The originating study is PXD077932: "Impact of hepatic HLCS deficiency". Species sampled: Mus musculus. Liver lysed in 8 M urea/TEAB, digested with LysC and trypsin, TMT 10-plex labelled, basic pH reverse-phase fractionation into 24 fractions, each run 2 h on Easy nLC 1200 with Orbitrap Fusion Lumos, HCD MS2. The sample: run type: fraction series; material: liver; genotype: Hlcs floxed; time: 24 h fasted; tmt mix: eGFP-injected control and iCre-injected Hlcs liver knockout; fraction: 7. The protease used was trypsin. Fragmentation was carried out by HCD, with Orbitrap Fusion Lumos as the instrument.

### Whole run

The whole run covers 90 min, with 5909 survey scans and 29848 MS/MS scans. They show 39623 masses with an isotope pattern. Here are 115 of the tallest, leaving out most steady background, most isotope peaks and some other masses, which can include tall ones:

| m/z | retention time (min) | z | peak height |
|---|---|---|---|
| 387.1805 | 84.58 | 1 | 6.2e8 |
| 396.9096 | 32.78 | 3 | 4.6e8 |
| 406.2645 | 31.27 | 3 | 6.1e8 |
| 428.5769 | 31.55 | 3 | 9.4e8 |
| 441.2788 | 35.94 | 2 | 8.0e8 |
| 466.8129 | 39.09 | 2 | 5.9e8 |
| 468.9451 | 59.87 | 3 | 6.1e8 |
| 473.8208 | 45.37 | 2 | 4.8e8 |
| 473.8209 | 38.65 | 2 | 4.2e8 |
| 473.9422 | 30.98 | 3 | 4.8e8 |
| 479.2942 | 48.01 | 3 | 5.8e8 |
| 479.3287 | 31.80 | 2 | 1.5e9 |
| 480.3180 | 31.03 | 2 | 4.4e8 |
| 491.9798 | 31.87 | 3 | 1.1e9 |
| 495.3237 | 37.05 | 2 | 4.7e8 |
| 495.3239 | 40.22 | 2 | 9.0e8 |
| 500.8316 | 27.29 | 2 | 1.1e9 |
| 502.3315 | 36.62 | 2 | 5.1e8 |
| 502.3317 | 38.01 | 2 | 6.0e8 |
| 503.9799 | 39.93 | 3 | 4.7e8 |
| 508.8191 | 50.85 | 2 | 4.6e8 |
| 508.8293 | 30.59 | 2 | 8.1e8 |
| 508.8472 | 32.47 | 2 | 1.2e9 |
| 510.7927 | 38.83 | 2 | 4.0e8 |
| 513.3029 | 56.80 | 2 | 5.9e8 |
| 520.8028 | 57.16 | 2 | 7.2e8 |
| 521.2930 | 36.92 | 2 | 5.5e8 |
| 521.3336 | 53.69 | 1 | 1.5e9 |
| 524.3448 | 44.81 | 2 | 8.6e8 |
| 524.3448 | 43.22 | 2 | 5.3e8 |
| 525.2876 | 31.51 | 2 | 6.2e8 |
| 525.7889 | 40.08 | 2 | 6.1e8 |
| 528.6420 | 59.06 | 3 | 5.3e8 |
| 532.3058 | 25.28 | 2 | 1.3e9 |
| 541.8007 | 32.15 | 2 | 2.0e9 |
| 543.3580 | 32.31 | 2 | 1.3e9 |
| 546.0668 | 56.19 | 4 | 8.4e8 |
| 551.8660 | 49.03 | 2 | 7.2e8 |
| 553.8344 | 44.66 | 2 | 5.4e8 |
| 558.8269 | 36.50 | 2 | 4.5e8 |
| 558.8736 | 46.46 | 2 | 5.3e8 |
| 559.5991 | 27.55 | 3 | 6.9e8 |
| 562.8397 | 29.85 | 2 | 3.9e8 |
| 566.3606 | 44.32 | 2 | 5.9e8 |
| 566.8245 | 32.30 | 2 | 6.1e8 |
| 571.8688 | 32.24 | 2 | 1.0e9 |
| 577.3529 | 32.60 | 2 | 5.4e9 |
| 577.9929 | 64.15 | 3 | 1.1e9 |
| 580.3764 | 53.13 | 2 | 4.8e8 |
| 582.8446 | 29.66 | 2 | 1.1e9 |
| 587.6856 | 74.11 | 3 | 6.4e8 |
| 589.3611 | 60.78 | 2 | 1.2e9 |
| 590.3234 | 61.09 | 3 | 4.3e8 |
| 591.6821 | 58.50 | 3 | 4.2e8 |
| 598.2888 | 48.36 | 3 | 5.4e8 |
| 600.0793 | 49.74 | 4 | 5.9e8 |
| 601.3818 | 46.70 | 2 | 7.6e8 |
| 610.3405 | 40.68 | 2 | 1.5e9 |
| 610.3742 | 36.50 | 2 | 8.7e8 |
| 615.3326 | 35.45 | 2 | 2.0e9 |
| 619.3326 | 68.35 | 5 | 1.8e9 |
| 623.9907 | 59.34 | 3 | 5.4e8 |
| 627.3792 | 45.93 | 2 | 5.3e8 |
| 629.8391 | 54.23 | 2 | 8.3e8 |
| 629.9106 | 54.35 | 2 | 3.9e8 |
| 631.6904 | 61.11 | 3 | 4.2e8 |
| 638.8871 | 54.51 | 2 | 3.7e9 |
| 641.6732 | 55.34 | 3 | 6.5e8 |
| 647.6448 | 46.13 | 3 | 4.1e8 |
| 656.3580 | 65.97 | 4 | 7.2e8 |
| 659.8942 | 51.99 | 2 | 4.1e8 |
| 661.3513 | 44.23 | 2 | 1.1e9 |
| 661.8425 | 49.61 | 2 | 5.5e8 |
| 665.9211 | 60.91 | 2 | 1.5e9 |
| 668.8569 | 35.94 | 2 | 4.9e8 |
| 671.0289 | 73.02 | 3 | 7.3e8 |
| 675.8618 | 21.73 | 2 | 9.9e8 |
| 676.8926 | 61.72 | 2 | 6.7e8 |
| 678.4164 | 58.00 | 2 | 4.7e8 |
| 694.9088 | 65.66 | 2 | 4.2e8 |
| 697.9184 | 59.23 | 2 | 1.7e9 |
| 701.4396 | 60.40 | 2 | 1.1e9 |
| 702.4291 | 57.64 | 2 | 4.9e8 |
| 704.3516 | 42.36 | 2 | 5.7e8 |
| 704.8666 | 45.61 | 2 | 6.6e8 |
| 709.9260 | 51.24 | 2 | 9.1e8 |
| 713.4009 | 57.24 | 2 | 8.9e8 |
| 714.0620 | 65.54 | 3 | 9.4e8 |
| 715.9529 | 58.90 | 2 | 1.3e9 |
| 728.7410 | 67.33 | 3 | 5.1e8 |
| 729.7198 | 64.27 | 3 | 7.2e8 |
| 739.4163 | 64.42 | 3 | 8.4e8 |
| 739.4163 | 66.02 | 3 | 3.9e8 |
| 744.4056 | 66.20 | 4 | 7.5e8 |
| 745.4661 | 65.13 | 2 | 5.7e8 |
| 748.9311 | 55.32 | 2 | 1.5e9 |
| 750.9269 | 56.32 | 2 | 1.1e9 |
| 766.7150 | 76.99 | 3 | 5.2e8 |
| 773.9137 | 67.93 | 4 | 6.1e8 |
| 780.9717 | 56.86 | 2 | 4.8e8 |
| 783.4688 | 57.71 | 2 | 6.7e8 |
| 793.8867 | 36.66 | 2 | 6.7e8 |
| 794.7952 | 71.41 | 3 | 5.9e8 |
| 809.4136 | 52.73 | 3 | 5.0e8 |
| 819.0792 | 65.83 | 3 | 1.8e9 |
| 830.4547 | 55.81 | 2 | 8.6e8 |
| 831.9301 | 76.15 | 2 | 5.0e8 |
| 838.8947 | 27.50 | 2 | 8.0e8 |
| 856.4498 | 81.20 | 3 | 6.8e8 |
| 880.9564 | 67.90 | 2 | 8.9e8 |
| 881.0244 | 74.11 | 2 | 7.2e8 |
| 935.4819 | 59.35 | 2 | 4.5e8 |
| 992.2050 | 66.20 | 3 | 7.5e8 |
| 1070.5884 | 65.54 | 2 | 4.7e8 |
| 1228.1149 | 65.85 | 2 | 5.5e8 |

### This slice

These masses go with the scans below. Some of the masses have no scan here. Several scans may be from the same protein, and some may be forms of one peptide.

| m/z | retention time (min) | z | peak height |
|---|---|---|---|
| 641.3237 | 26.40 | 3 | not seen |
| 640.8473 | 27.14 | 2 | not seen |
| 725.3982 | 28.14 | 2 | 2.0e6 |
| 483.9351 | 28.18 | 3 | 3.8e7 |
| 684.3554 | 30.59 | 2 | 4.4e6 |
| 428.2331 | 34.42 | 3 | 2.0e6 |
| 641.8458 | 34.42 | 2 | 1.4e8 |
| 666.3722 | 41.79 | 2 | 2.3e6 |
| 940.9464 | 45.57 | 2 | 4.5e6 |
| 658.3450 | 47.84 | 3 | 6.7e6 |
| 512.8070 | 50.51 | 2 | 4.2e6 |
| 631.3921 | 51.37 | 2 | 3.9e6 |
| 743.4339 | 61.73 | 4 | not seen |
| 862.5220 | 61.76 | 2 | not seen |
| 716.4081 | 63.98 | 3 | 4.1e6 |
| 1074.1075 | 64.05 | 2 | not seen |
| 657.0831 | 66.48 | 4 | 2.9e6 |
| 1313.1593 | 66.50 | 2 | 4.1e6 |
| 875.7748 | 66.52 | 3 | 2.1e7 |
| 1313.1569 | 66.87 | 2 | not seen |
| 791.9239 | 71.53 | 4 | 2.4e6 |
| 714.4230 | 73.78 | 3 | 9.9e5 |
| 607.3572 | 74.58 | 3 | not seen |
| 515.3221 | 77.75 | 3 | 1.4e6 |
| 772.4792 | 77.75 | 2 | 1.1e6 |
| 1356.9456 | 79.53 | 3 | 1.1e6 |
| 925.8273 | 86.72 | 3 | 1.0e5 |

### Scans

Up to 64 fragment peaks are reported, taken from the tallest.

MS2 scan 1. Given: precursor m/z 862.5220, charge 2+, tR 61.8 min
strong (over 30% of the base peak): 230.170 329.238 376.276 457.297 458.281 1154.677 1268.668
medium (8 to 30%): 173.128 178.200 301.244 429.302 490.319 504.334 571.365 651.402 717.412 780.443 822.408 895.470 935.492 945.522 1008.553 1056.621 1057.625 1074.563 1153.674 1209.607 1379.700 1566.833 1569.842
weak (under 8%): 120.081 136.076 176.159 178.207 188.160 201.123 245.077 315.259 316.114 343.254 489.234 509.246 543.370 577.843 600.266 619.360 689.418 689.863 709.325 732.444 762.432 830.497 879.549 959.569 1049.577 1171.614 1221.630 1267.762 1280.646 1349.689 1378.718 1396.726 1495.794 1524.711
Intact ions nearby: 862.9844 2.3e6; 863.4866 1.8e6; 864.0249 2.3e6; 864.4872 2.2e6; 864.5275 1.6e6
Peak labels:
m/z 376.276: y1
m/z 490.319: y2
m/z 619.360: y3
m/z 732.444: y4
m/z 959.569: y7
m/z 1056.621: y8
m/z 1153.674: y9
m/z 343.254: b1
m/z 458.281: b2
m/z 571.365: b3
m/z 315.259: a1
m/z 543.370: a3
m/z 230.170: whole tag
Rank 1: [+229.1629]-IDIPPGAVLENK[+229.1629]
Match probability: 99%

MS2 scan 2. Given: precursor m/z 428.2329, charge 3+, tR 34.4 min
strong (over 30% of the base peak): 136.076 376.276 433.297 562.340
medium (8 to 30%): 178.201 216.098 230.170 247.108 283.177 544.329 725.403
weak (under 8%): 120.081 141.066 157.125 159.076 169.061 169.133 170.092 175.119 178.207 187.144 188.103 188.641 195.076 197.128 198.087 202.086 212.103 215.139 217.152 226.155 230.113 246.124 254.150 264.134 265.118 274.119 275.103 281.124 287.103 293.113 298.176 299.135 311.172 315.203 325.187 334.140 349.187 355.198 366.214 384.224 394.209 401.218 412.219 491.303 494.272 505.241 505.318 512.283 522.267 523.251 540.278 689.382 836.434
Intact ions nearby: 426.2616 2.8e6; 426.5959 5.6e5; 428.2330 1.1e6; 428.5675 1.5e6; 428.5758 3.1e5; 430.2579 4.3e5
Peak labels:
m/z 376.276: y1
m/z 188.641: y1(2+)
m/z 433.297: y2
m/z 217.152: y2(2+)
m/z 562.340: y3
m/z 725.403: y4
m/z 216.098: b3
m/z 544.329: y3-H2O
m/z 836.434: y5-NH3
m/z 198.087: b3-H2O
m/z 311.172: b4-H2O
m/z 412.219: b5-H2O
m/z 540.278: b6-H2O
m/z 188.103: a3
m/z 141.066: internal GT-H2O
m/z 159.076: internal GT
m/z 187.144: internal TL-CO
m/z 197.128: internal TL-H2O
m/z 212.103: internal TQ-H2O
m/z 215.139: internal TL
m/z 230.113: internal TQ
m/z 265.118: internal YE-CO
m/z 275.103: internal YE-H2O
m/z 293.113: internal YE
m/z 136.076: immonium Y
m/z 230.170: whole tag
Rank 1: GGTLTQYEGK[+229.1629]
Match probability: 99%

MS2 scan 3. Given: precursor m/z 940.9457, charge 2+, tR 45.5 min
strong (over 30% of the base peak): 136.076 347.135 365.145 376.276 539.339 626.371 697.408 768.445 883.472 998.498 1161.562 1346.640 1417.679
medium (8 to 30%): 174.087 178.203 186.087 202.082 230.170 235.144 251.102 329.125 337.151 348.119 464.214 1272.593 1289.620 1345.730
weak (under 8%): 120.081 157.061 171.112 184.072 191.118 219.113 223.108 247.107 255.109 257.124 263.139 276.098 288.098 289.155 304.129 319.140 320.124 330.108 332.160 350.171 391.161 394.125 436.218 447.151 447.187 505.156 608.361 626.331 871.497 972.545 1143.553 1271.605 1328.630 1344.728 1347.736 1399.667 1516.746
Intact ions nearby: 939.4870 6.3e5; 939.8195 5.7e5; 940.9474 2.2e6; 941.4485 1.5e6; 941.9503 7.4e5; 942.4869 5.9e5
Peak labels:
m/z 376.276: y1
m/z 539.339: y2
m/z 626.371: y3
m/z 697.408: y4
m/z 768.445: y5
m/z 883.472: y6
m/z 998.498: y7
m/z 1161.562: y8
m/z 1289.620: y9
m/z 1346.640: y10
m/z 1417.679: y11
m/z 1516.746: y12
m/z 202.082: b2
m/z 365.145: b3
m/z 464.214: b4
m/z 608.361: y3-H2O
m/z 1143.553: y8-H2O
m/z 1271.605: y9-H2O
m/z 1272.593: y9-NH3
m/z 1328.630: y10-H2O
m/z 1399.667: y11-H2O
m/z 184.072: b2-H2O
m/z 347.135: b3-H2O
m/z 348.119: b3-NH3
m/z 447.187: b4-NH3
m/z 174.087: a2
m/z 337.151: a3
m/z 436.218: a4
m/z 171.112: internal VA
m/z 186.087: internal GQ
m/z 223.108: internal SY-CO
m/z 235.144: internal YV-CO
m/z 251.102: internal SY
m/z 257.124: internal AGQ
m/z 263.139: internal YV
m/z 332.160: internal SYV-H2O
m/z 350.171: internal SYV
m/z 394.125: internal YDD
m/z 136.076: immonium Y
m/z 230.170: whole tag
Rank 1: NSYVAGQYDDAASYK[+229.1629]
Match probability: 99%

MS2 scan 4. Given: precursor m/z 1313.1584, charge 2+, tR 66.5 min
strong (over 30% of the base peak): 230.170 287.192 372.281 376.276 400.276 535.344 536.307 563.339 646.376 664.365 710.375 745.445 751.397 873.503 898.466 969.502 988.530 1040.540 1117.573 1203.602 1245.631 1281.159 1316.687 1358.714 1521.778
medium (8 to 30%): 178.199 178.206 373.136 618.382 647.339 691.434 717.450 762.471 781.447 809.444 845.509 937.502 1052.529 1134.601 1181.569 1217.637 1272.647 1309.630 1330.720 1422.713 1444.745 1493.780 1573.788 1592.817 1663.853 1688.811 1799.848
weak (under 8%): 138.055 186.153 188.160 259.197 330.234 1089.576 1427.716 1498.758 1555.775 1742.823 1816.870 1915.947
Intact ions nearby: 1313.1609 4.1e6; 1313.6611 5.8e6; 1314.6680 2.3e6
Peak labels:
m/z 376.276: y1
m/z 536.307: y2
m/z 664.365: y3
m/z 751.397: y4
m/z 898.466: y5
m/z 969.502: y6
m/z 1040.540: y7
m/z 1203.602: y8
m/z 1316.687: y9
m/z 1444.745: y10
m/z 1573.788: y11
m/z 1688.811: y12
m/z 1816.870: y13
m/z 1915.947: y14
m/z 287.192: b1
m/z 400.276: b2
m/z 563.339: b3
m/z 710.375: b4
m/z 809.444: b5
m/z 937.502: b6
m/z 1052.529: b7
m/z 1181.569: b8
m/z 1309.630: b9
m/z 1422.713: b10
m/z 647.339: y3-NH3
m/z 1427.716: y10-NH3
m/z 1555.775: y11-H2O
m/z 1799.848: y13-NH3
m/z 646.376: b4-CH4SO
m/z 745.445: b5-CH4SO
m/z 873.503: b6-CH4SO
m/z 988.530: b7-CH4SO
m/z 1117.573: b8-CH4SO
m/z 1245.631: b9-CH4SO
m/z 1358.714: b10-CH4SO
m/z 1521.778: b11-CH4SO
m/z 1592.817: b12-CH4SO
m/z 1663.853: b13-CH4SO
m/z 259.197: a1
m/z 372.281: a2
m/z 535.344: a3
m/z 781.447: a5
m/z 1281.159: precursor-CH4SO(2+)
m/z 373.136: internal QDE
m/z 230.170: whole tag
Rank 1: [+229.1629]-GLYM[+15.9949]VQDEQLYAAFSQC[+57.0215]K[+229.1629]
Match probability: 99%

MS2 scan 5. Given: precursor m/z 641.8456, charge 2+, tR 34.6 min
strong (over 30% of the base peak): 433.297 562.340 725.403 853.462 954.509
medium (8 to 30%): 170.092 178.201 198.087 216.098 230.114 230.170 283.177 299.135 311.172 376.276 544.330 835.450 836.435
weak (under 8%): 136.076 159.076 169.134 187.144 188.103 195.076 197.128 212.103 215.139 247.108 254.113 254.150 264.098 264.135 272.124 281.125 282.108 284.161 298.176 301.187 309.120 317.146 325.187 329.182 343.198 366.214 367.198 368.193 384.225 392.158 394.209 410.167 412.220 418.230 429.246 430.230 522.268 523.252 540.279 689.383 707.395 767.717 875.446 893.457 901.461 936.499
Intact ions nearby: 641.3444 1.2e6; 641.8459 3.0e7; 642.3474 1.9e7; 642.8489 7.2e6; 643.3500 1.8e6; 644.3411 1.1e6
Same neutral mass as scan 2, at another charge and at about the same time. Recurring here: that scan's b3, y1, y2, y3 and y4.
Peak labels:
m/z 376.276: y1
m/z 433.297: y2
m/z 562.340: y3
m/z 725.403: y4
m/z 853.462: y5
m/z 954.509: y6
m/z 216.098: b3
m/z 329.182: b4
m/z 430.230: b5
m/z 544.330: y3-H2O
m/z 707.395: y4-H2O
m/z 835.450: y5-H2O
m/z 836.435: y5-NH3
m/z 418.230: y5-H2O(2+)
m/z 936.499: y6-H2O
m/z 198.087: b3-H2O
m/z 311.172: b4-H2O
m/z 412.220: b5-H2O
m/z 540.279: b6-H2O
m/z 188.103: a3
m/z 301.187: a4
m/z 159.076: internal GT
m/z 187.144: internal TL-CO
m/z 197.128: internal TL-H2O
m/z 212.103: internal TQ-H2O
m/z 215.139: internal TL
m/z 230.114: internal TQ
m/z 325.187: internal LTQ-H2O
m/z 343.198: internal LTQ
m/z 136.076: immonium Y
m/z 230.170: whole tag
Rank 1: GGTLTQYEGK[+229.1629]
Match probability: 99%

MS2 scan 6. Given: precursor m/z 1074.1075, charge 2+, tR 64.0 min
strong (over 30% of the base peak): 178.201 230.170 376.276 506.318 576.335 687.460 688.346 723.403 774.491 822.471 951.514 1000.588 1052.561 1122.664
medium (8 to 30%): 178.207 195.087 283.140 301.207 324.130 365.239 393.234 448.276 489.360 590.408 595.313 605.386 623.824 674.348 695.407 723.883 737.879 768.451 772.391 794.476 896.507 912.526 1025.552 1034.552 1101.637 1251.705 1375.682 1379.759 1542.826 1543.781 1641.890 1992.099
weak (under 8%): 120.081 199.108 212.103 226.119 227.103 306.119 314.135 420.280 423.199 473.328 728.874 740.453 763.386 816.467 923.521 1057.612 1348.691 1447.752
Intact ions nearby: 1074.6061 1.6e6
Peak labels:
m/z 912.526: y8
m/z 1122.664: y10
m/z 1251.705: y11
m/z 1379.759: y12
m/z 1542.826: y13
m/z 1641.890: y14
m/z 393.234: b1
m/z 506.318: b2
m/z 605.386: b3
m/z 768.451: b4
m/z 896.507: b5
m/z 1025.552: b6
m/z 365.239: a1
m/z 740.453: a4
m/z 230.170: whole tag
Rank 1: [+229.1629]-YLVYQEPIPTAQLVQR
Match probability: 90%

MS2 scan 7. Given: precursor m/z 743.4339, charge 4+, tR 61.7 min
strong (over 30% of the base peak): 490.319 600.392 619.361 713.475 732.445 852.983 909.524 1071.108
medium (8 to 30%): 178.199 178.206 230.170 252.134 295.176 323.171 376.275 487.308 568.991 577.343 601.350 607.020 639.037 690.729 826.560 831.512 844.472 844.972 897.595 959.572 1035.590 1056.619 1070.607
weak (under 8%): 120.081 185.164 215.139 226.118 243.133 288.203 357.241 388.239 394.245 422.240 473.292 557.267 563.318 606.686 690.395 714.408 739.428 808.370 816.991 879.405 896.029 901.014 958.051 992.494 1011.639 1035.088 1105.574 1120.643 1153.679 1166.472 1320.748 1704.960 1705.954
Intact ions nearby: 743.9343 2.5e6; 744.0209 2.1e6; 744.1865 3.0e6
Relative to scan 1, the neutral mass is about 1246.68 Da heavier. Recurring here: scan 1's y1, y2, y3, y4, y7, y8 and y9. Moved by the same mass: scan 1's b2 to 1704.960 (b14 here).
Peak labels:
m/z 376.275: y1
m/z 490.319: y2
m/z 619.361: y3
m/z 732.445: y4
m/z 831.512: y5
m/z 959.572: y7
m/z 1056.619: y8
m/z 1153.679: y9
m/z 577.343: y9(2+)
m/z 388.239: b2
m/z 487.308: b3
m/z 600.392: b4
m/z 713.475: b5
m/z 826.560: b6
m/z 897.595: b7
m/z 1011.639: b8
m/z 1320.748: b11
m/z 1704.960: b14
m/z 852.983: b14(2+)
m/z 568.991: b14(3+)
m/z 909.524: b15(2+)
m/z 606.686: b15(3+)
m/z 958.051: b16(2+)
m/z 639.037: b16(3+)
m/z 1035.088: b18(2+)
m/z 690.395: b18(3+)
m/z 1070.607: b19(2+)
m/z 473.292: y2-NH3
m/z 601.350: y3-H2O
m/z 739.428: y12-NH3(2+)
m/z 816.991: y13-H2O(2+)
m/z 844.472: b14-NH3(2+)
m/z 901.014: b15-NH3(2+)
m/z 215.139: internal LE-CO
m/z 226.118: internal PGA
m/z 243.133: internal LE
m/z 252.134: internal PPG
m/z 323.171: internal PPGA
m/z 422.240: internal PPGAV
m/z 230.170: whole tag
m/z 607.020: b15(3+) iso1
m/z 690.729: b18(3+) iso1
m/z 844.972: b14-NH3(2+) iso1
m/z 1035.590: b18(2+) iso1
m/z 1071.108: b19(2+) iso1
m/z 1705.954: b14 iso1
Rank 1: [+229.1629]-GTVIIIANHGDRIDIPPGAVLENK[+229.1629]
Match probability: 99%

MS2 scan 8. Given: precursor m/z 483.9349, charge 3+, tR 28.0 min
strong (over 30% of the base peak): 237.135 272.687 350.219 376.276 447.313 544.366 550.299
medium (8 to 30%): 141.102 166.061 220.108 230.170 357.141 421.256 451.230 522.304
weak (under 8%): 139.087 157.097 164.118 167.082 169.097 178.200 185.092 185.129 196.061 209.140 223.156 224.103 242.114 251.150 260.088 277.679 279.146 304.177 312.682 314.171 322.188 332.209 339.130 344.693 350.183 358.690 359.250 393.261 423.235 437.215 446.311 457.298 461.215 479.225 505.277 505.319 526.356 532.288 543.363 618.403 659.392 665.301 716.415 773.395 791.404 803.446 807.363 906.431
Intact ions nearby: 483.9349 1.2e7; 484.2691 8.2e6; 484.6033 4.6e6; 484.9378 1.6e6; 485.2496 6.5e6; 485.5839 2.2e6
Peak labels:
m/z 376.276: y1
m/z 447.313: y2
m/z 544.366: y3
m/z 272.687: y3(2+)
m/z 659.392: y4
m/z 716.415: y5
m/z 803.446: y6
m/z 237.135: b2
m/z 350.219: b3
m/z 421.256: b4
m/z 550.299: b5
m/z 791.404: b8
m/z 906.431: b9
m/z 359.250: y1-NH3
m/z 526.356: y3-H2O
m/z 332.209: b3-H2O
m/z 532.288: b5-H2O
m/z 358.690: b7-H2O(2+)
m/z 773.395: b8-H2O
m/z 209.140: a2
m/z 393.261: a4
m/z 522.304: a5
m/z 141.102: internal PA-CO
m/z 157.097: internal PS-CO
m/z 167.082: internal PS-H2O
m/z 169.097: internal PA
m/z 185.092: internal PS
m/z 185.129: internal LA
m/z 223.156: internal HL-CO
m/z 224.103: internal PSG-H2O
m/z 242.114: internal PSG
m/z 251.150: internal HL
m/z 260.088: internal SGD
m/z 314.171: internal LAE
m/z 322.188: internal HLA
m/z 357.141: internal PSGD
m/z 451.230: internal HLAE
m/z 230.170: whole tag
Rank 1: VHLAEPSGDPAK[+229.1629]
Match probability: 99%

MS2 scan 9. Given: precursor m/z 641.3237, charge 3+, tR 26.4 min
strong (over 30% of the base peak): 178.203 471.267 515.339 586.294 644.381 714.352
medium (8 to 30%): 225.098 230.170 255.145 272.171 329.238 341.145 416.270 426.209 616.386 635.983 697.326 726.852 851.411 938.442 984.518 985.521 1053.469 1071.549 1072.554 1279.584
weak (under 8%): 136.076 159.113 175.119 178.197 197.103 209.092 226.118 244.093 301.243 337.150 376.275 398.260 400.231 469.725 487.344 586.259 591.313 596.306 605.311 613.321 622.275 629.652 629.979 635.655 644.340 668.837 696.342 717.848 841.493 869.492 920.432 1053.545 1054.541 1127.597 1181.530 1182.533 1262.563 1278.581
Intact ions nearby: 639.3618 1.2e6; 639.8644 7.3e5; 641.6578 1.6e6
Peak labels:
m/z 175.119: y1
m/z 272.171: y2
m/z 400.231: y3
m/z 471.267: y4
m/z 586.294: y5
m/z 714.352: y6
m/z 851.411: y7
m/z 426.209: y7(2+)
m/z 938.442: y8
m/z 469.725: y8(2+)
m/z 1053.469: y9
m/z 1181.530: y10
m/z 1278.581: y11
m/z 329.238: b1
m/z 416.270: b2
m/z 515.339: b3
m/z 644.381: b4
m/z 869.492: b6
m/z 984.518: b7
m/z 1071.549: b8
m/z 668.837: b10(2+)
m/z 255.145: y2-NH3
m/z 696.342: y6-H2O
m/z 697.326: y6-NH3
m/z 920.432: y8-H2O
m/z 398.260: b2-H2O
m/z 1053.545: b8-H2O
m/z 301.243: a1
m/z 487.344: a3
m/z 616.386: a4
m/z 841.493: a6
m/z 197.103: internal SH-CO
m/z 225.098: internal SH
m/z 226.118: internal PQ
m/z 244.093: internal QD
m/z 341.145: internal PQD
m/z 230.170: whole tag
m/z 985.521: b7 iso1
m/z 1072.554: b8 iso1
m/z 1182.533: y10 iso1
Rank 1: [+229.1629]-VSVEPQDSHQDAQPR
Match probability: 99%

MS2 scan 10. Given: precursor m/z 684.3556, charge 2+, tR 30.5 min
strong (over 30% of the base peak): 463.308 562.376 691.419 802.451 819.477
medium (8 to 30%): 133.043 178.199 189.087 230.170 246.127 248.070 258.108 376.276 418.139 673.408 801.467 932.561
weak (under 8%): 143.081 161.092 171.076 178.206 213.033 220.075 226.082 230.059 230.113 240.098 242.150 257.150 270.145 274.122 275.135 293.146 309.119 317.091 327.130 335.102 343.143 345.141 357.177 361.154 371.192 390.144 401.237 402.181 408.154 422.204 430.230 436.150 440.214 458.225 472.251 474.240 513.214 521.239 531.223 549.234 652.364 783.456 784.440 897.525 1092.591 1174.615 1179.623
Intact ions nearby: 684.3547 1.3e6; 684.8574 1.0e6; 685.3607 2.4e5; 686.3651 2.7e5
Peak labels:
m/z 376.276: y1
m/z 463.308: y2
m/z 562.376: y3
m/z 691.419: y4
m/z 819.477: y5
m/z 932.561: y6
m/z 1092.591: y7
m/z 1179.623: y8
m/z 189.087: b2
m/z 436.150: b4
m/z 549.234: b5
m/z 673.408: y4-H2O
m/z 801.467: y5-H2O
m/z 802.451: y5-NH3
m/z 401.237: y5-H2O(2+)
m/z 171.076: b2-H2O
m/z 258.108: b3-H2O
m/z 418.139: b4-H2O
m/z 531.223: b5-H2O
m/z 161.092: a2
m/z 408.154: a4
m/z 521.239: a5
m/z 220.075: internal SC[+57.0215]-CO
m/z 230.059: internal SC[+57.0215]-H2O
m/z 242.150: internal LQ
m/z 246.127: internal C[+57.0215]L-CO
m/z 248.070: internal SC[+57.0215]
m/z 274.122: internal C[+57.0215]L
m/z 317.091: internal SSC[+57.0215]-H2O
m/z 335.102: internal SSC[+57.0215]
m/z 343.143: internal SC[+57.0215]L-H2O
m/z 357.177: internal QEV
m/z 361.154: internal SC[+57.0215]L
m/z 371.192: internal LQE
m/z 402.181: internal C[+57.0215]LQ
m/z 133.043: immonium C(cam)
m/z 230.170: whole tag
Rank 1: TSSC[+57.0215]LQEVSK[+229.1629]
Match probability: 99%

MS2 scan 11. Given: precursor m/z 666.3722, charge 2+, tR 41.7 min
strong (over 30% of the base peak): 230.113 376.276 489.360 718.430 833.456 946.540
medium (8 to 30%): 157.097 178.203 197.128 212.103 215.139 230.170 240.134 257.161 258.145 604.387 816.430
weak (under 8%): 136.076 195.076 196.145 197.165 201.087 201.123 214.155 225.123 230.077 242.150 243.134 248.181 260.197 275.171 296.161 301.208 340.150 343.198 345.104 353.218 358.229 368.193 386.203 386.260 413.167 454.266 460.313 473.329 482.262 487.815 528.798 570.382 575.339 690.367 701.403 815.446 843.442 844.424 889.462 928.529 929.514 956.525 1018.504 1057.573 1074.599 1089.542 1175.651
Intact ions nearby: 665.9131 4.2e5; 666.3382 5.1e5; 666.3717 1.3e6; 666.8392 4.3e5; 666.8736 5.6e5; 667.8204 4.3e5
Peak labels:
m/z 376.276: y1
m/z 489.360: y2
m/z 604.387: y3
m/z 718.430: y4
m/z 833.456: y5
m/z 946.540: y6
m/z 1074.599: y7
m/z 1175.651: y8
m/z 157.097: b2
m/z 258.145: b3
m/z 386.203: b4
m/z 701.403: y4-NH3
m/z 815.446: y5-H2O
m/z 816.430: y5-NH3
m/z 928.529: y6-H2O
m/z 929.514: y6-NH3
m/z 1057.573: y7-NH3
m/z 528.798: y7-H2O(2+)
m/z 240.134: b3-H2O
m/z 368.193: b4-H2O
m/z 482.262: b5-NH3
m/z 201.123: internal VT
m/z 212.103: internal TQ-H2O
m/z 214.155: internal QI-CO
m/z 230.077: internal DN
m/z 230.113: internal TQ
m/z 242.150: internal QI
m/z 343.198: internal TQI
m/z 345.104: internal DND
m/z 230.170: whole tag
Rank 1: GVTQIDNDLK[+229.1629]
Match probability: 99%

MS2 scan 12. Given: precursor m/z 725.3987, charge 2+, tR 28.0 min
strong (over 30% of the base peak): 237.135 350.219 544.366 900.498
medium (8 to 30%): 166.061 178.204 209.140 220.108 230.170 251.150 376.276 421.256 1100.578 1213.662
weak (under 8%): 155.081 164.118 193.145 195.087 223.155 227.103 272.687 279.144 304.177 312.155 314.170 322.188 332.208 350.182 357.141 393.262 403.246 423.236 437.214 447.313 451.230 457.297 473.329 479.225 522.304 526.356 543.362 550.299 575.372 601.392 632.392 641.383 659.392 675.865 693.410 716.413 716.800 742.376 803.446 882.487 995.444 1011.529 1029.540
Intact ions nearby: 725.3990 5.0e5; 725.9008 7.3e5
The same neutral mass as scan 8, in a different charge state and at about the same time. The peaks in common include that scan's b4, b5, y1, y2, y3, y4, y5 and y6.
Peak labels:
m/z 376.276: y1
m/z 447.313: y2
m/z 544.366: y3
m/z 659.392: y4
m/z 716.413: y5
m/z 803.446: y6
m/z 900.498: y7
m/z 1029.540: y8
m/z 1100.578: y9
m/z 1213.662: y10
m/z 675.865: y11(2+)
m/z 237.135: b2
m/z 350.219: b3
m/z 421.256: b4
m/z 550.299: b5
m/z 526.356: y3-H2O
m/z 641.383: y4-H2O
m/z 882.487: y7-H2O
m/z 1011.529: y8-H2O
m/z 332.208: b3-H2O
m/z 403.246: b4-H2O
m/z 209.140: a2
m/z 393.262: a4
m/z 522.304: a5
m/z 223.155: internal HL-CO
m/z 227.103: internal EP
m/z 251.150: internal HL
m/z 314.170: internal LAE
m/z 322.188: internal HLA
m/z 357.141: internal PSGD
m/z 451.230: internal HLAE
m/z 230.170: whole tag
Rank 1: VHLAEPSGDPAK[+229.1629]
Match probability: 99%

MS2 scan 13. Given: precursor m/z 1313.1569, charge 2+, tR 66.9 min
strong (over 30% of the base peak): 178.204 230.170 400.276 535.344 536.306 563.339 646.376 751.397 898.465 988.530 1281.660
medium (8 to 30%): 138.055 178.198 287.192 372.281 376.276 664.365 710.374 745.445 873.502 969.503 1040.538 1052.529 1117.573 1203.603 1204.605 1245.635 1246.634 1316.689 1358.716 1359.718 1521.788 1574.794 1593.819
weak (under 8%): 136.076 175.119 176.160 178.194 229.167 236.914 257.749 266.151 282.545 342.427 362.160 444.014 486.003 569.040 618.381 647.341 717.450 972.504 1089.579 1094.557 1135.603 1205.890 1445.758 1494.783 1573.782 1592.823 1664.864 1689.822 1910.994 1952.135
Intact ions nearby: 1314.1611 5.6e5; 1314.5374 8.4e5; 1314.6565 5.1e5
The same precursor as scan 4 and at about the same time. Recurring here: that scan's y3, y4, y5, y6, y7, y8, y9 and y11.
Peak labels:
m/z 376.276: y1
m/z 536.306: y2
m/z 664.365: y3
m/z 751.397: y4
m/z 898.465: y5
m/z 969.503: y6
m/z 1040.538: y7
m/z 1203.603: y8
m/z 1316.689: y9
m/z 1573.782: y11
m/z 287.192: b1
m/z 400.276: b2
m/z 563.339: b3
m/z 710.374: b4
m/z 1052.529: b7
m/z 647.341: y3-NH3
m/z 646.376: b4-CH4SO
m/z 745.445: b5-CH4SO
m/z 873.502: b6-CH4SO
m/z 988.530: b7-CH4SO
m/z 1117.573: b8-CH4SO
m/z 1245.635: b9-CH4SO
m/z 1358.716: b10-CH4SO
m/z 1521.788: b11-CH4SO
m/z 1592.823: b12-CH4SO
m/z 372.281: a2
m/z 535.344: a3
m/z 136.076: immonium Y
m/z 230.170: whole tag
m/z 1204.605: y8 iso1
m/z 1246.634: b9-CH4SO iso1
m/z 1574.794: y11 iso1
m/z 1593.819: b12-CH4SO iso1
Rank 1: [+229.1629]-GLYM[+15.9949]VQDEQLYAAFSQC[+57.0215]K[+229.1629]
Match probability: 99%

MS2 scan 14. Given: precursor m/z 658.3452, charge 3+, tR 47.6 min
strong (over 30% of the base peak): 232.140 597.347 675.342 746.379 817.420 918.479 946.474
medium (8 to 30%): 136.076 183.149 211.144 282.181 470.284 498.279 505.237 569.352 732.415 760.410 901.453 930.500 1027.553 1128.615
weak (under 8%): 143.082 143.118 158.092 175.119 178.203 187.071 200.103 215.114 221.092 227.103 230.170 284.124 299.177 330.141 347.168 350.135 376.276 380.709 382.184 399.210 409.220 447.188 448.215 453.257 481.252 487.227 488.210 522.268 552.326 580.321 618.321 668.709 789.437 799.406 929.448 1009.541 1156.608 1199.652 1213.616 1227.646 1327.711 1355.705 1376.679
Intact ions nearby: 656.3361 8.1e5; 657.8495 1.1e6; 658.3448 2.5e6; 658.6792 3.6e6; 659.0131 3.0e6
Peak labels:
m/z 175.119: y1
m/z 232.140: y2
m/z 347.168: y3
m/z 448.215: y4
m/z 505.237: y5
m/z 618.321: y6
m/z 675.342: y7
m/z 746.379: y8
m/z 930.500: y10
m/z 1027.553: y11
m/z 1213.616: y13
m/z 1376.679: y14
m/z 399.210: b4
m/z 498.279: b5
m/z 597.347: b6
m/z 299.177: b6(2+)
m/z 760.410: b7
m/z 380.709: b7(2+)
m/z 409.220: b8(2+)
m/z 946.474: b9
m/z 522.268: b10(2+)
m/z 1156.608: b11
m/z 1227.646: b12
m/z 1355.705: b14
m/z 158.092: y1-NH3
m/z 215.114: y2-NH3
m/z 330.141: y3-NH3
m/z 487.227: y5-H2O
m/z 488.210: y5-NH3
m/z 1009.541: y11-H2O
m/z 382.184: b4-NH3
m/z 481.252: b5-NH3
m/z 580.321: b6-NH3
m/z 929.448: b9-NH3
m/z 470.284: a5
m/z 569.352: a6
m/z 732.415: a7
m/z 918.479: a9
m/z 1128.615: a11
m/z 1199.652: a12
m/z 1327.711: a14
m/z 143.082: internal AA
m/z 183.149: internal PI-CO
m/z 187.071: internal GE
m/z 200.103: internal AAG
m/z 211.144: internal PI
m/z 221.092: internal YG
m/z 227.103: internal EP
m/z 282.181: internal PIA
m/z 284.124: internal GEP
m/z 350.135: internal YGE
m/z 447.188: internal YGEP
m/z 136.076: immonium Y
Rank 1: RAGNVVYGEPIAAGLGTDGR
Match probability: 99%

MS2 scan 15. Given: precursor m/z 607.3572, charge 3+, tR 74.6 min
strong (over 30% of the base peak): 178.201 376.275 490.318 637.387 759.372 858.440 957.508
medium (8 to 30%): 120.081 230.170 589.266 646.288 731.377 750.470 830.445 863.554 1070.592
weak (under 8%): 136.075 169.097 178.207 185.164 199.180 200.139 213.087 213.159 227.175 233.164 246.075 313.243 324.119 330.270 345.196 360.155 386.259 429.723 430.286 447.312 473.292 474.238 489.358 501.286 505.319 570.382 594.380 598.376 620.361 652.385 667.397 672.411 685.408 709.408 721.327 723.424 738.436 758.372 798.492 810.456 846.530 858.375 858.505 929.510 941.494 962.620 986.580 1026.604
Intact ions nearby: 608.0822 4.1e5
Peak labels:
m/z 376.275: y1
m/z 490.318: y2
m/z 637.387: y3
m/z 750.470: y4
m/z 863.554: y5
m/z 962.620: y6
m/z 738.436: y11(2+)
m/z 345.196: b1
m/z 474.238: b2
m/z 589.266: b3
m/z 646.288: b4
m/z 759.372: b5
m/z 858.440: b6
m/z 957.508: b7
m/z 1070.592: b8
m/z 473.292: y2-NH3
m/z 620.361: y3-NH3
m/z 846.530: y5-NH3
m/z 731.377: a5
m/z 830.445: a6
m/z 929.510: a7
m/z 185.164: internal LV-CO
m/z 199.180: internal LI-CO
m/z 213.159: internal LV
m/z 227.175: internal LI
m/z 120.081: immonium F
m/z 230.170: whole tag
Rank 1: [+229.1629]-DEDGLVVLIFNK[+229.1629]
Match probability: 99%

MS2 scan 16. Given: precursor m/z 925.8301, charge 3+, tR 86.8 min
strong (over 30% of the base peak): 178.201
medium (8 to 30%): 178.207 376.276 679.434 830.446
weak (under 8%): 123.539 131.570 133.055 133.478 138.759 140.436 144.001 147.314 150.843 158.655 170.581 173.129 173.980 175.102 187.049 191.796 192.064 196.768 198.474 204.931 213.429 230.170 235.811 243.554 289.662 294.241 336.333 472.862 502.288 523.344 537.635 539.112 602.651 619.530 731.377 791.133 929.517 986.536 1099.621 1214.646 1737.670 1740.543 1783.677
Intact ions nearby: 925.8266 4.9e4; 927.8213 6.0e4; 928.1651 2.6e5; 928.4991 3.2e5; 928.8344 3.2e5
Peak labels: -
Rank 1: no reliable match

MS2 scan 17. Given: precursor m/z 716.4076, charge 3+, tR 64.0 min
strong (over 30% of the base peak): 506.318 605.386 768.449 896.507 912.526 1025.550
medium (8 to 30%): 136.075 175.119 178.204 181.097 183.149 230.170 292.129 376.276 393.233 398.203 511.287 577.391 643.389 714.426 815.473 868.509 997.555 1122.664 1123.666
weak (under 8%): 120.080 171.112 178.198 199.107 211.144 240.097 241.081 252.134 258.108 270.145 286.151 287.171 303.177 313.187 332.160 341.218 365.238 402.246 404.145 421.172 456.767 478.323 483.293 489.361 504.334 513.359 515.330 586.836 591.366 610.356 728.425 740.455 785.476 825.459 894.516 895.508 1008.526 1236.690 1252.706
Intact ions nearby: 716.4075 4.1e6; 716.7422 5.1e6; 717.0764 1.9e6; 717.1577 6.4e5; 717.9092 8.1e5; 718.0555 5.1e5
The same neutral mass as scan 6, in a different charge state and at about the same time. Recurring here: that scan's b1, b2, b3, b4, b5, b6, y8 and y10.
Peak labels:
m/z 175.119: y1
m/z 303.177: y2
m/z 402.246: y3
m/z 515.330: y4
m/z 643.389: y5
m/z 714.426: y6
m/z 815.473: y7
m/z 912.526: y8
m/z 456.767: y8(2+)
m/z 1122.664: y10
m/z 393.233: b1
m/z 506.318: b2
m/z 605.386: b3
m/z 768.449: b4
m/z 896.507: b5
m/z 1025.550: b6
m/z 286.151: y2-NH3
m/z 894.516: y8-H2O
m/z 1008.526: b6-NH3
m/z 365.238: a1
m/z 478.323: a2
m/z 577.391: a3
m/z 740.455: a4
m/z 868.509: a5
m/z 997.555: a6
m/z 171.112: internal PT-CO
m/z 181.097: internal PT-H2O
m/z 183.149: internal PI-CO
m/z 199.107: internal PT
m/z 211.144: internal PI
m/z 240.097: internal QE-H2O
m/z 252.134: internal PTA-H2O
m/z 258.108: internal QE
m/z 270.145: internal PTA
m/z 292.129: internal YQ
m/z 313.187: internal AQL
m/z 341.218: internal QLV
m/z 398.203: internal PTAQ
m/z 421.172: internal YQE
m/z 511.287: internal PTAQL
m/z 610.356: internal PTAQLV
m/z 136.075: immonium Y
m/z 230.170: whole tag
m/z 1123.666: y10 iso1
Rank 1: [+229.1629]-YLVYQEPIPTAQLVQR
Match probability: 99%

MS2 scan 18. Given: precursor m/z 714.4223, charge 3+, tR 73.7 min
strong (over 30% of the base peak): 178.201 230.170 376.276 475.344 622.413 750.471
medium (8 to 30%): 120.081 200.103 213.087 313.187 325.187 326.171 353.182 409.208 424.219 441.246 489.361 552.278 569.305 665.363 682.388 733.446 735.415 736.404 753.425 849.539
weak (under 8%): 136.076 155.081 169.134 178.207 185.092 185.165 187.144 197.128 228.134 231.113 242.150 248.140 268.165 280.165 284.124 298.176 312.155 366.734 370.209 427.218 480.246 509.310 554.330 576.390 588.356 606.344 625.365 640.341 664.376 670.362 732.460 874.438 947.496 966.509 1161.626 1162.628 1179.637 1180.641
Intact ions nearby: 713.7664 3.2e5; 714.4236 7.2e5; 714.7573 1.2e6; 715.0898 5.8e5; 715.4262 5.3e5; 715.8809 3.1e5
Peak labels:
m/z 376.276: y1
m/z 475.344: y2
m/z 622.413: y3
m/z 750.471: y4
m/z 849.539: y5
m/z 200.103: b2
m/z 370.209: b4
m/z 441.246: b5
m/z 569.305: b6
m/z 682.388: b7
m/z 753.425: b8
m/z 1179.637: b12
m/z 732.460: y4-H2O
m/z 733.446: y4-NH3
m/z 353.182: b4-NH3
m/z 424.219: b5-NH3
m/z 552.278: b6-NH3
m/z 664.376: b7-H2O
m/z 665.363: b7-NH3
m/z 735.415: b8-H2O
m/z 736.404: b8-NH3
m/z 947.496: b10-H2O
m/z 1161.626: b12-H2O
m/z 185.092: internal PD-CO
m/z 213.087: internal PD
m/z 228.134: internal VQ
m/z 242.150: internal QI
m/z 284.124: internal APD
m/z 313.187: internal LAQ
m/z 326.171: internal PDL
m/z 427.218: internal PDLT
m/z 120.081: immonium F
m/z 230.170: whole tag
m/z 1162.628: b12-H2O iso1
m/z 1180.641: b12 iso1
Rank 1: QAGLAQIAPDLTLVQFVK[+229.1629]
Match probability: 99%

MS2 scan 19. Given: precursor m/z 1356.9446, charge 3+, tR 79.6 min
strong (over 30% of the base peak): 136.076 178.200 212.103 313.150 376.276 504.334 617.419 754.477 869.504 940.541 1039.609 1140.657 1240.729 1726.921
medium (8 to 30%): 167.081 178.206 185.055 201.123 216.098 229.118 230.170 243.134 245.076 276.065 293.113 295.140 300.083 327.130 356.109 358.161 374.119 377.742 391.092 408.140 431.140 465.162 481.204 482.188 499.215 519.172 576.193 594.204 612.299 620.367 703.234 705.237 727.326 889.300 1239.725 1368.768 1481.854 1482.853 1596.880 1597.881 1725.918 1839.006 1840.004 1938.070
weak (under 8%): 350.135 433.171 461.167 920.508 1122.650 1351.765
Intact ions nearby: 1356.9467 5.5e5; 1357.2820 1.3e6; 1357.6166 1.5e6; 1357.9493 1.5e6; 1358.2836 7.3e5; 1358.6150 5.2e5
Peak labels:
m/z 376.276: y1
m/z 504.334: y2
m/z 617.419: y3
m/z 754.477: y4
m/z 377.742: y4(2+)
m/z 869.504: y5
m/z 940.541: y6
m/z 1039.609: y7
m/z 1140.657: y8
m/z 1239.725: y9
m/z 620.367: y9(2+)
m/z 1368.768: y10
m/z 1481.854: y11
m/z 1596.880: y12
m/z 1725.918: y13
m/z 1839.006: y14
m/z 1938.070: y15
m/z 276.065: b2
m/z 391.092: b3
m/z 703.234: b6
m/z 889.300: b8
m/z 1122.650: y8-H2O
m/z 201.123: internal VT
m/z 212.103: internal PN
m/z 216.098: internal NT
m/z 229.118: internal ID
m/z 243.134: internal EI
m/z 245.076: internal DE
m/z 293.113: internal YE
m/z 295.140: internal PNT-H2O
m/z 313.150: internal PNT
m/z 327.130: internal DPN
m/z 350.135: internal EGY
m/z 356.109: internal DEE-H2O
m/z 358.161: internal EID
m/z 374.119: internal DEE
m/z 408.140: internal YED
m/z 431.140: internal DEEG
m/z 465.162: internal GYED
m/z 499.215: internal PNTGE
m/z 612.299: internal PNTGEI
m/z 136.076: immonium Y
m/z 230.170: whole tag
m/z 1240.729: y9 iso1
m/z 1482.853: y11 iso1
m/z 1597.881: y12 iso1
m/z 1840.004: y14 iso1
Rank 1: DC[+57.0215]DPNTGEIDEEGYEDEYVLEDLEVTVADHIQK[+229.1629]
Match probability: 99%

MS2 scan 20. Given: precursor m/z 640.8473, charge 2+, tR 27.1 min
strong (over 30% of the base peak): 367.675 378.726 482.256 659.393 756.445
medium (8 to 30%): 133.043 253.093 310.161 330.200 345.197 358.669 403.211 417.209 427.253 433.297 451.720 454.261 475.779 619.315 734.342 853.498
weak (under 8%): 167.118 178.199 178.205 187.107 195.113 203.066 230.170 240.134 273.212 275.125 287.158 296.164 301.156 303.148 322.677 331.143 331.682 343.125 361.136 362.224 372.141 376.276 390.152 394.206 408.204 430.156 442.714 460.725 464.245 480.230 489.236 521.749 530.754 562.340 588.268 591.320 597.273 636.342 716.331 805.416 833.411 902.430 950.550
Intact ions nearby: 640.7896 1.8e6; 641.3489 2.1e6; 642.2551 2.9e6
Peak labels:
m/z 376.276: y1
m/z 433.297: y2
m/z 562.340: y3
m/z 659.393: y4
m/z 756.445: y5
m/z 378.726: y5(2+)
m/z 853.498: y6
m/z 427.253: y6(2+)
m/z 950.550: y7
m/z 475.779: y7(2+)
m/z 331.143: b3
m/z 303.148: a3
m/z 133.043: immonium C(cam)
m/z 230.170: whole tag
Rank 1: LGC[+57.0215]PPPPEGK[+229.1629]
Match probability: 99%

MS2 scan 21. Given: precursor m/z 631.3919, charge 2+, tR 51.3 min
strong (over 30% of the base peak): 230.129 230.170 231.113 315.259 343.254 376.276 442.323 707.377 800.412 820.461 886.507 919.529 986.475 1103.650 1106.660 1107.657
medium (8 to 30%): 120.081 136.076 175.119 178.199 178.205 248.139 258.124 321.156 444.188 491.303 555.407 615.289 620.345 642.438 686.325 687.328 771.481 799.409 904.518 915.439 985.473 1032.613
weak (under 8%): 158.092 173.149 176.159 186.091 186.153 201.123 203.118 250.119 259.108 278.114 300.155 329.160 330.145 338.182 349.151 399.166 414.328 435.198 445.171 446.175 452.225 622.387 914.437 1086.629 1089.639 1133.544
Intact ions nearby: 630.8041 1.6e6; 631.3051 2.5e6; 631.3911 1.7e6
Peak labels:
m/z 376.276: y1
m/z 491.303: y2
m/z 620.345: y3
m/z 707.377: y4
m/z 820.461: y5
m/z 919.529: y6
m/z 343.254: b1
m/z 442.323: b2
m/z 555.407: b3
m/z 642.438: b4
m/z 771.481: b5
m/z 886.507: b6
m/z 315.259: a1
m/z 414.328: a2
m/z 622.387: precursor-H2O(2+)
m/z 230.170: whole tag
Rank 1: [+229.1629]-IVLSEDK[+229.1629]
Match probability: 99%

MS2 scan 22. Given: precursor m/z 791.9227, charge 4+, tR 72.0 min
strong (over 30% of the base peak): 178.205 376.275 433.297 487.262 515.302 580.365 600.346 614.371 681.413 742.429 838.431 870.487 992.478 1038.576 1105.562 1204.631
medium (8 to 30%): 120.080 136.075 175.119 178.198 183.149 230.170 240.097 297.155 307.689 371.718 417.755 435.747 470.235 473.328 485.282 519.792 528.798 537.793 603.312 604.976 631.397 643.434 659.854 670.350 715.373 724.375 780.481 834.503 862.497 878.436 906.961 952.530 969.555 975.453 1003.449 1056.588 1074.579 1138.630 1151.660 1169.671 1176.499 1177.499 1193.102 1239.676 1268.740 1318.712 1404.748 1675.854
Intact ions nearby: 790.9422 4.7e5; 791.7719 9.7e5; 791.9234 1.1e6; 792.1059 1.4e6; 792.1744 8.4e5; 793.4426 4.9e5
Peak labels:
m/z 376.275: y1
m/z 433.297: y2
m/z 580.365: y3
m/z 681.413: y4
m/z 780.481: y5
m/z 952.530: y7
m/z 1138.630: y9
m/z 1239.676: y10
m/z 862.497: b5
m/z 1074.579: b7
m/z 537.793: b7(2+)
m/z 603.312: b8(2+)
m/z 1318.712: b9
m/z 659.854: b9(2+)
m/z 724.375: b10(2+)
m/z 1675.854: b12
m/z 838.431: b12(2+)
m/z 906.961: b13(2+)
m/z 604.976: b13(3+)
m/z 1193.102: b19(2+)
m/z 715.373: b10-H2O(2+)
m/z 834.503: a5
m/z 120.080: immonium F
m/z 230.170: whole tag
Rank 1: [+229.1629]-RFESIPDMLELDHLTVSGDVTFGK[+229.1629]
Match probability: 99%

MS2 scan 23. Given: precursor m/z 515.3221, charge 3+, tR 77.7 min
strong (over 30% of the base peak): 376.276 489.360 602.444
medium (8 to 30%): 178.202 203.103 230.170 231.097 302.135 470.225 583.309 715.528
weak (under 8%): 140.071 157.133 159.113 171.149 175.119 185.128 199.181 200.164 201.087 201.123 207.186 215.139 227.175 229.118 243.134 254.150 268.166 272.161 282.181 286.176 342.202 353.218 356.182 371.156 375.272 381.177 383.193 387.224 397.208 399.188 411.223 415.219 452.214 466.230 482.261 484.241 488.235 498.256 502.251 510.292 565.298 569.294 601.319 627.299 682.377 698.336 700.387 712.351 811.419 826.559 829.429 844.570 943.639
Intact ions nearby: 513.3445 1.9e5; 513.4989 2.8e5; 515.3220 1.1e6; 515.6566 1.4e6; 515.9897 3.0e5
Peak labels:
m/z 376.276: y1
m/z 489.360: y2
m/z 602.444: y3
m/z 715.528: y4
m/z 844.570: y5
m/z 943.639: y6
m/z 231.097: b2
m/z 302.135: b3
m/z 415.219: b4
m/z 502.251: b5
m/z 601.319: b6
m/z 700.387: b7
m/z 829.429: b8
m/z 826.559: y5-H2O
m/z 397.208: b4-H2O
m/z 484.241: b5-H2O
m/z 583.309: b6-H2O
m/z 682.377: b7-H2O
m/z 811.419: b8-H2O
m/z 203.103: a2
m/z 387.224: a4
m/z 157.133: internal AL-CO
m/z 185.128: internal AL
m/z 199.181: internal LL-CO
m/z 201.087: internal EA
m/z 201.123: internal LS
m/z 215.139: internal EL-CO
m/z 227.175: internal LL
m/z 229.118: internal VE
m/z 243.134: internal EL
m/z 254.150: internal ALS-H2O
m/z 268.166: internal SVV-H2O
m/z 272.161: internal ALS
m/z 286.176: internal SVV
m/z 342.202: internal VEL
m/z 230.170: whole tag
Rank 1: TEALSVVELLLK[+229.1629]
Match probability: 99%

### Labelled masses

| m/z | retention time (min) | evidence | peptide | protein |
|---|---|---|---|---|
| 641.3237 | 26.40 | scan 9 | [+229.1629]-VSVEPQDSHQDAQPR | Slco2b1 |
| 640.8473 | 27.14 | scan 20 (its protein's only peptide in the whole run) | LGC[+57.0215]PPPPEGK[+229.1629] | Hrg (rests on one peptide) |
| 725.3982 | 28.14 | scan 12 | VHLAEPSGDPAK[+229.1629] | Phpt1 |
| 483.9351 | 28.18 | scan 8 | VHLAEPSGDPAK[+229.1629] | Phpt1 |
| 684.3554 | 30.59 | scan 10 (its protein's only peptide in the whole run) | TSSC[+57.0215]LQEVSK[+229.1629] | Samhd1 (rests on one peptide) |
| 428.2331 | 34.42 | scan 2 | GGTLTQYEGK[+229.1629] | Ugp2 |
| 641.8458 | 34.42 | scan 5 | GGTLTQYEGK[+229.1629] | Ugp2 |
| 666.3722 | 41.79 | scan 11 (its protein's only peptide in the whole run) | GVTQIDNDLK[+229.1629] | Atp6v1c1 (rests on one peptide) |
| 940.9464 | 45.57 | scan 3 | NSYVAGQYDDAASYK[+229.1629] | G6pdx |
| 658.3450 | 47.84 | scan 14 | RAGNVVYGEPIAAGLGTDGR | Dpys |
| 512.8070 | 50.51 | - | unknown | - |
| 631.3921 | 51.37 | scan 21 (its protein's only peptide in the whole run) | [+229.1629]-IVLSEDK[+229.1629] | Manba (rests on one peptide) |
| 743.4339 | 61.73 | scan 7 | [+229.1629]-GTVIIIANHGDRIDIPPGAVLENK[+229.1629] | Ugp2 |
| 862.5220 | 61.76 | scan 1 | [+229.1629]-IDIPPGAVLENK[+229.1629] | Ugp2 |
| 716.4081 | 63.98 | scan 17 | [+229.1629]-YLVYQEPIPTAQLVQR | Psma2 |
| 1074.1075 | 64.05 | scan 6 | [+229.1629]-YLVYQEPIPTAQLVQR | Psma2 |
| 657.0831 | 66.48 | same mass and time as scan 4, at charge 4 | [+229.1629]-GLYM[+15.9949]VQDEQLYAAFSQC[+57.0215]K[+229.1629] | Dpys |
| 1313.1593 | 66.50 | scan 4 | [+229.1629]-GLYM[+15.9949]VQDEQLYAAFSQC[+57.0215]K[+229.1629] | Dpys |
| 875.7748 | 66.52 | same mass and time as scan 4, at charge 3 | [+229.1629]-GLYM[+15.9949]VQDEQLYAAFSQC[+57.0215]K[+229.1629] | Dpys |
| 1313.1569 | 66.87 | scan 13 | [+229.1629]-GLYM[+15.9949]VQDEQLYAAFSQC[+57.0215]K[+229.1629] | Dpys |
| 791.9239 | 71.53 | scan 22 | [+229.1629]-RFESIPDMLELDHLTVSGDVTFGK[+229.1629] | Ugp2 |
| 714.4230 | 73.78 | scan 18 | QAGLAQIAPDLTLVQFVK[+229.1629] | Slco2b1 |
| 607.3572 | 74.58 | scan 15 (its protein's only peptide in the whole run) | [+229.1629]-DEDGLVVLIFNK[+229.1629] | Nup54 (rests on one peptide) |
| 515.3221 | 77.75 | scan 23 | TEALSVVELLLK[+229.1629] | Ecpas |
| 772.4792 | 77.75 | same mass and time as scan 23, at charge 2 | TEALSVVELLLK[+229.1629] | Ecpas |
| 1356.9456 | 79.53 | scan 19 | DC[+57.0215]DPNTGEIDEEGYEDEYVLEDLEVTVADHIQK[+229.1629] | Copg1 |
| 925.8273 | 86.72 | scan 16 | unknown | - |

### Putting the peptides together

- Scans 1, 2, 5, 7 and 22: 4 peptides of UTP--glucose-1-phosphate uridylyltransferase (Ugp2, Q91ZJ5). These scans cover residues 292-301, 445-468 and 474-497 of its 508 residues.
- Scans 4, 13 and 14: 2 peptides of Dihydropyrimidinase (Dpys, Q9EQF5). These scans cover residues 166-183 and 263-282 of its 519 residues.
- Scans 9 and 18: 2 peptides of Solute carrier organic anion transporter family member 2B1 (Slco2b1, Q8BXB6). These scans cover residues 20-34 and 330-347 of its 683 residues.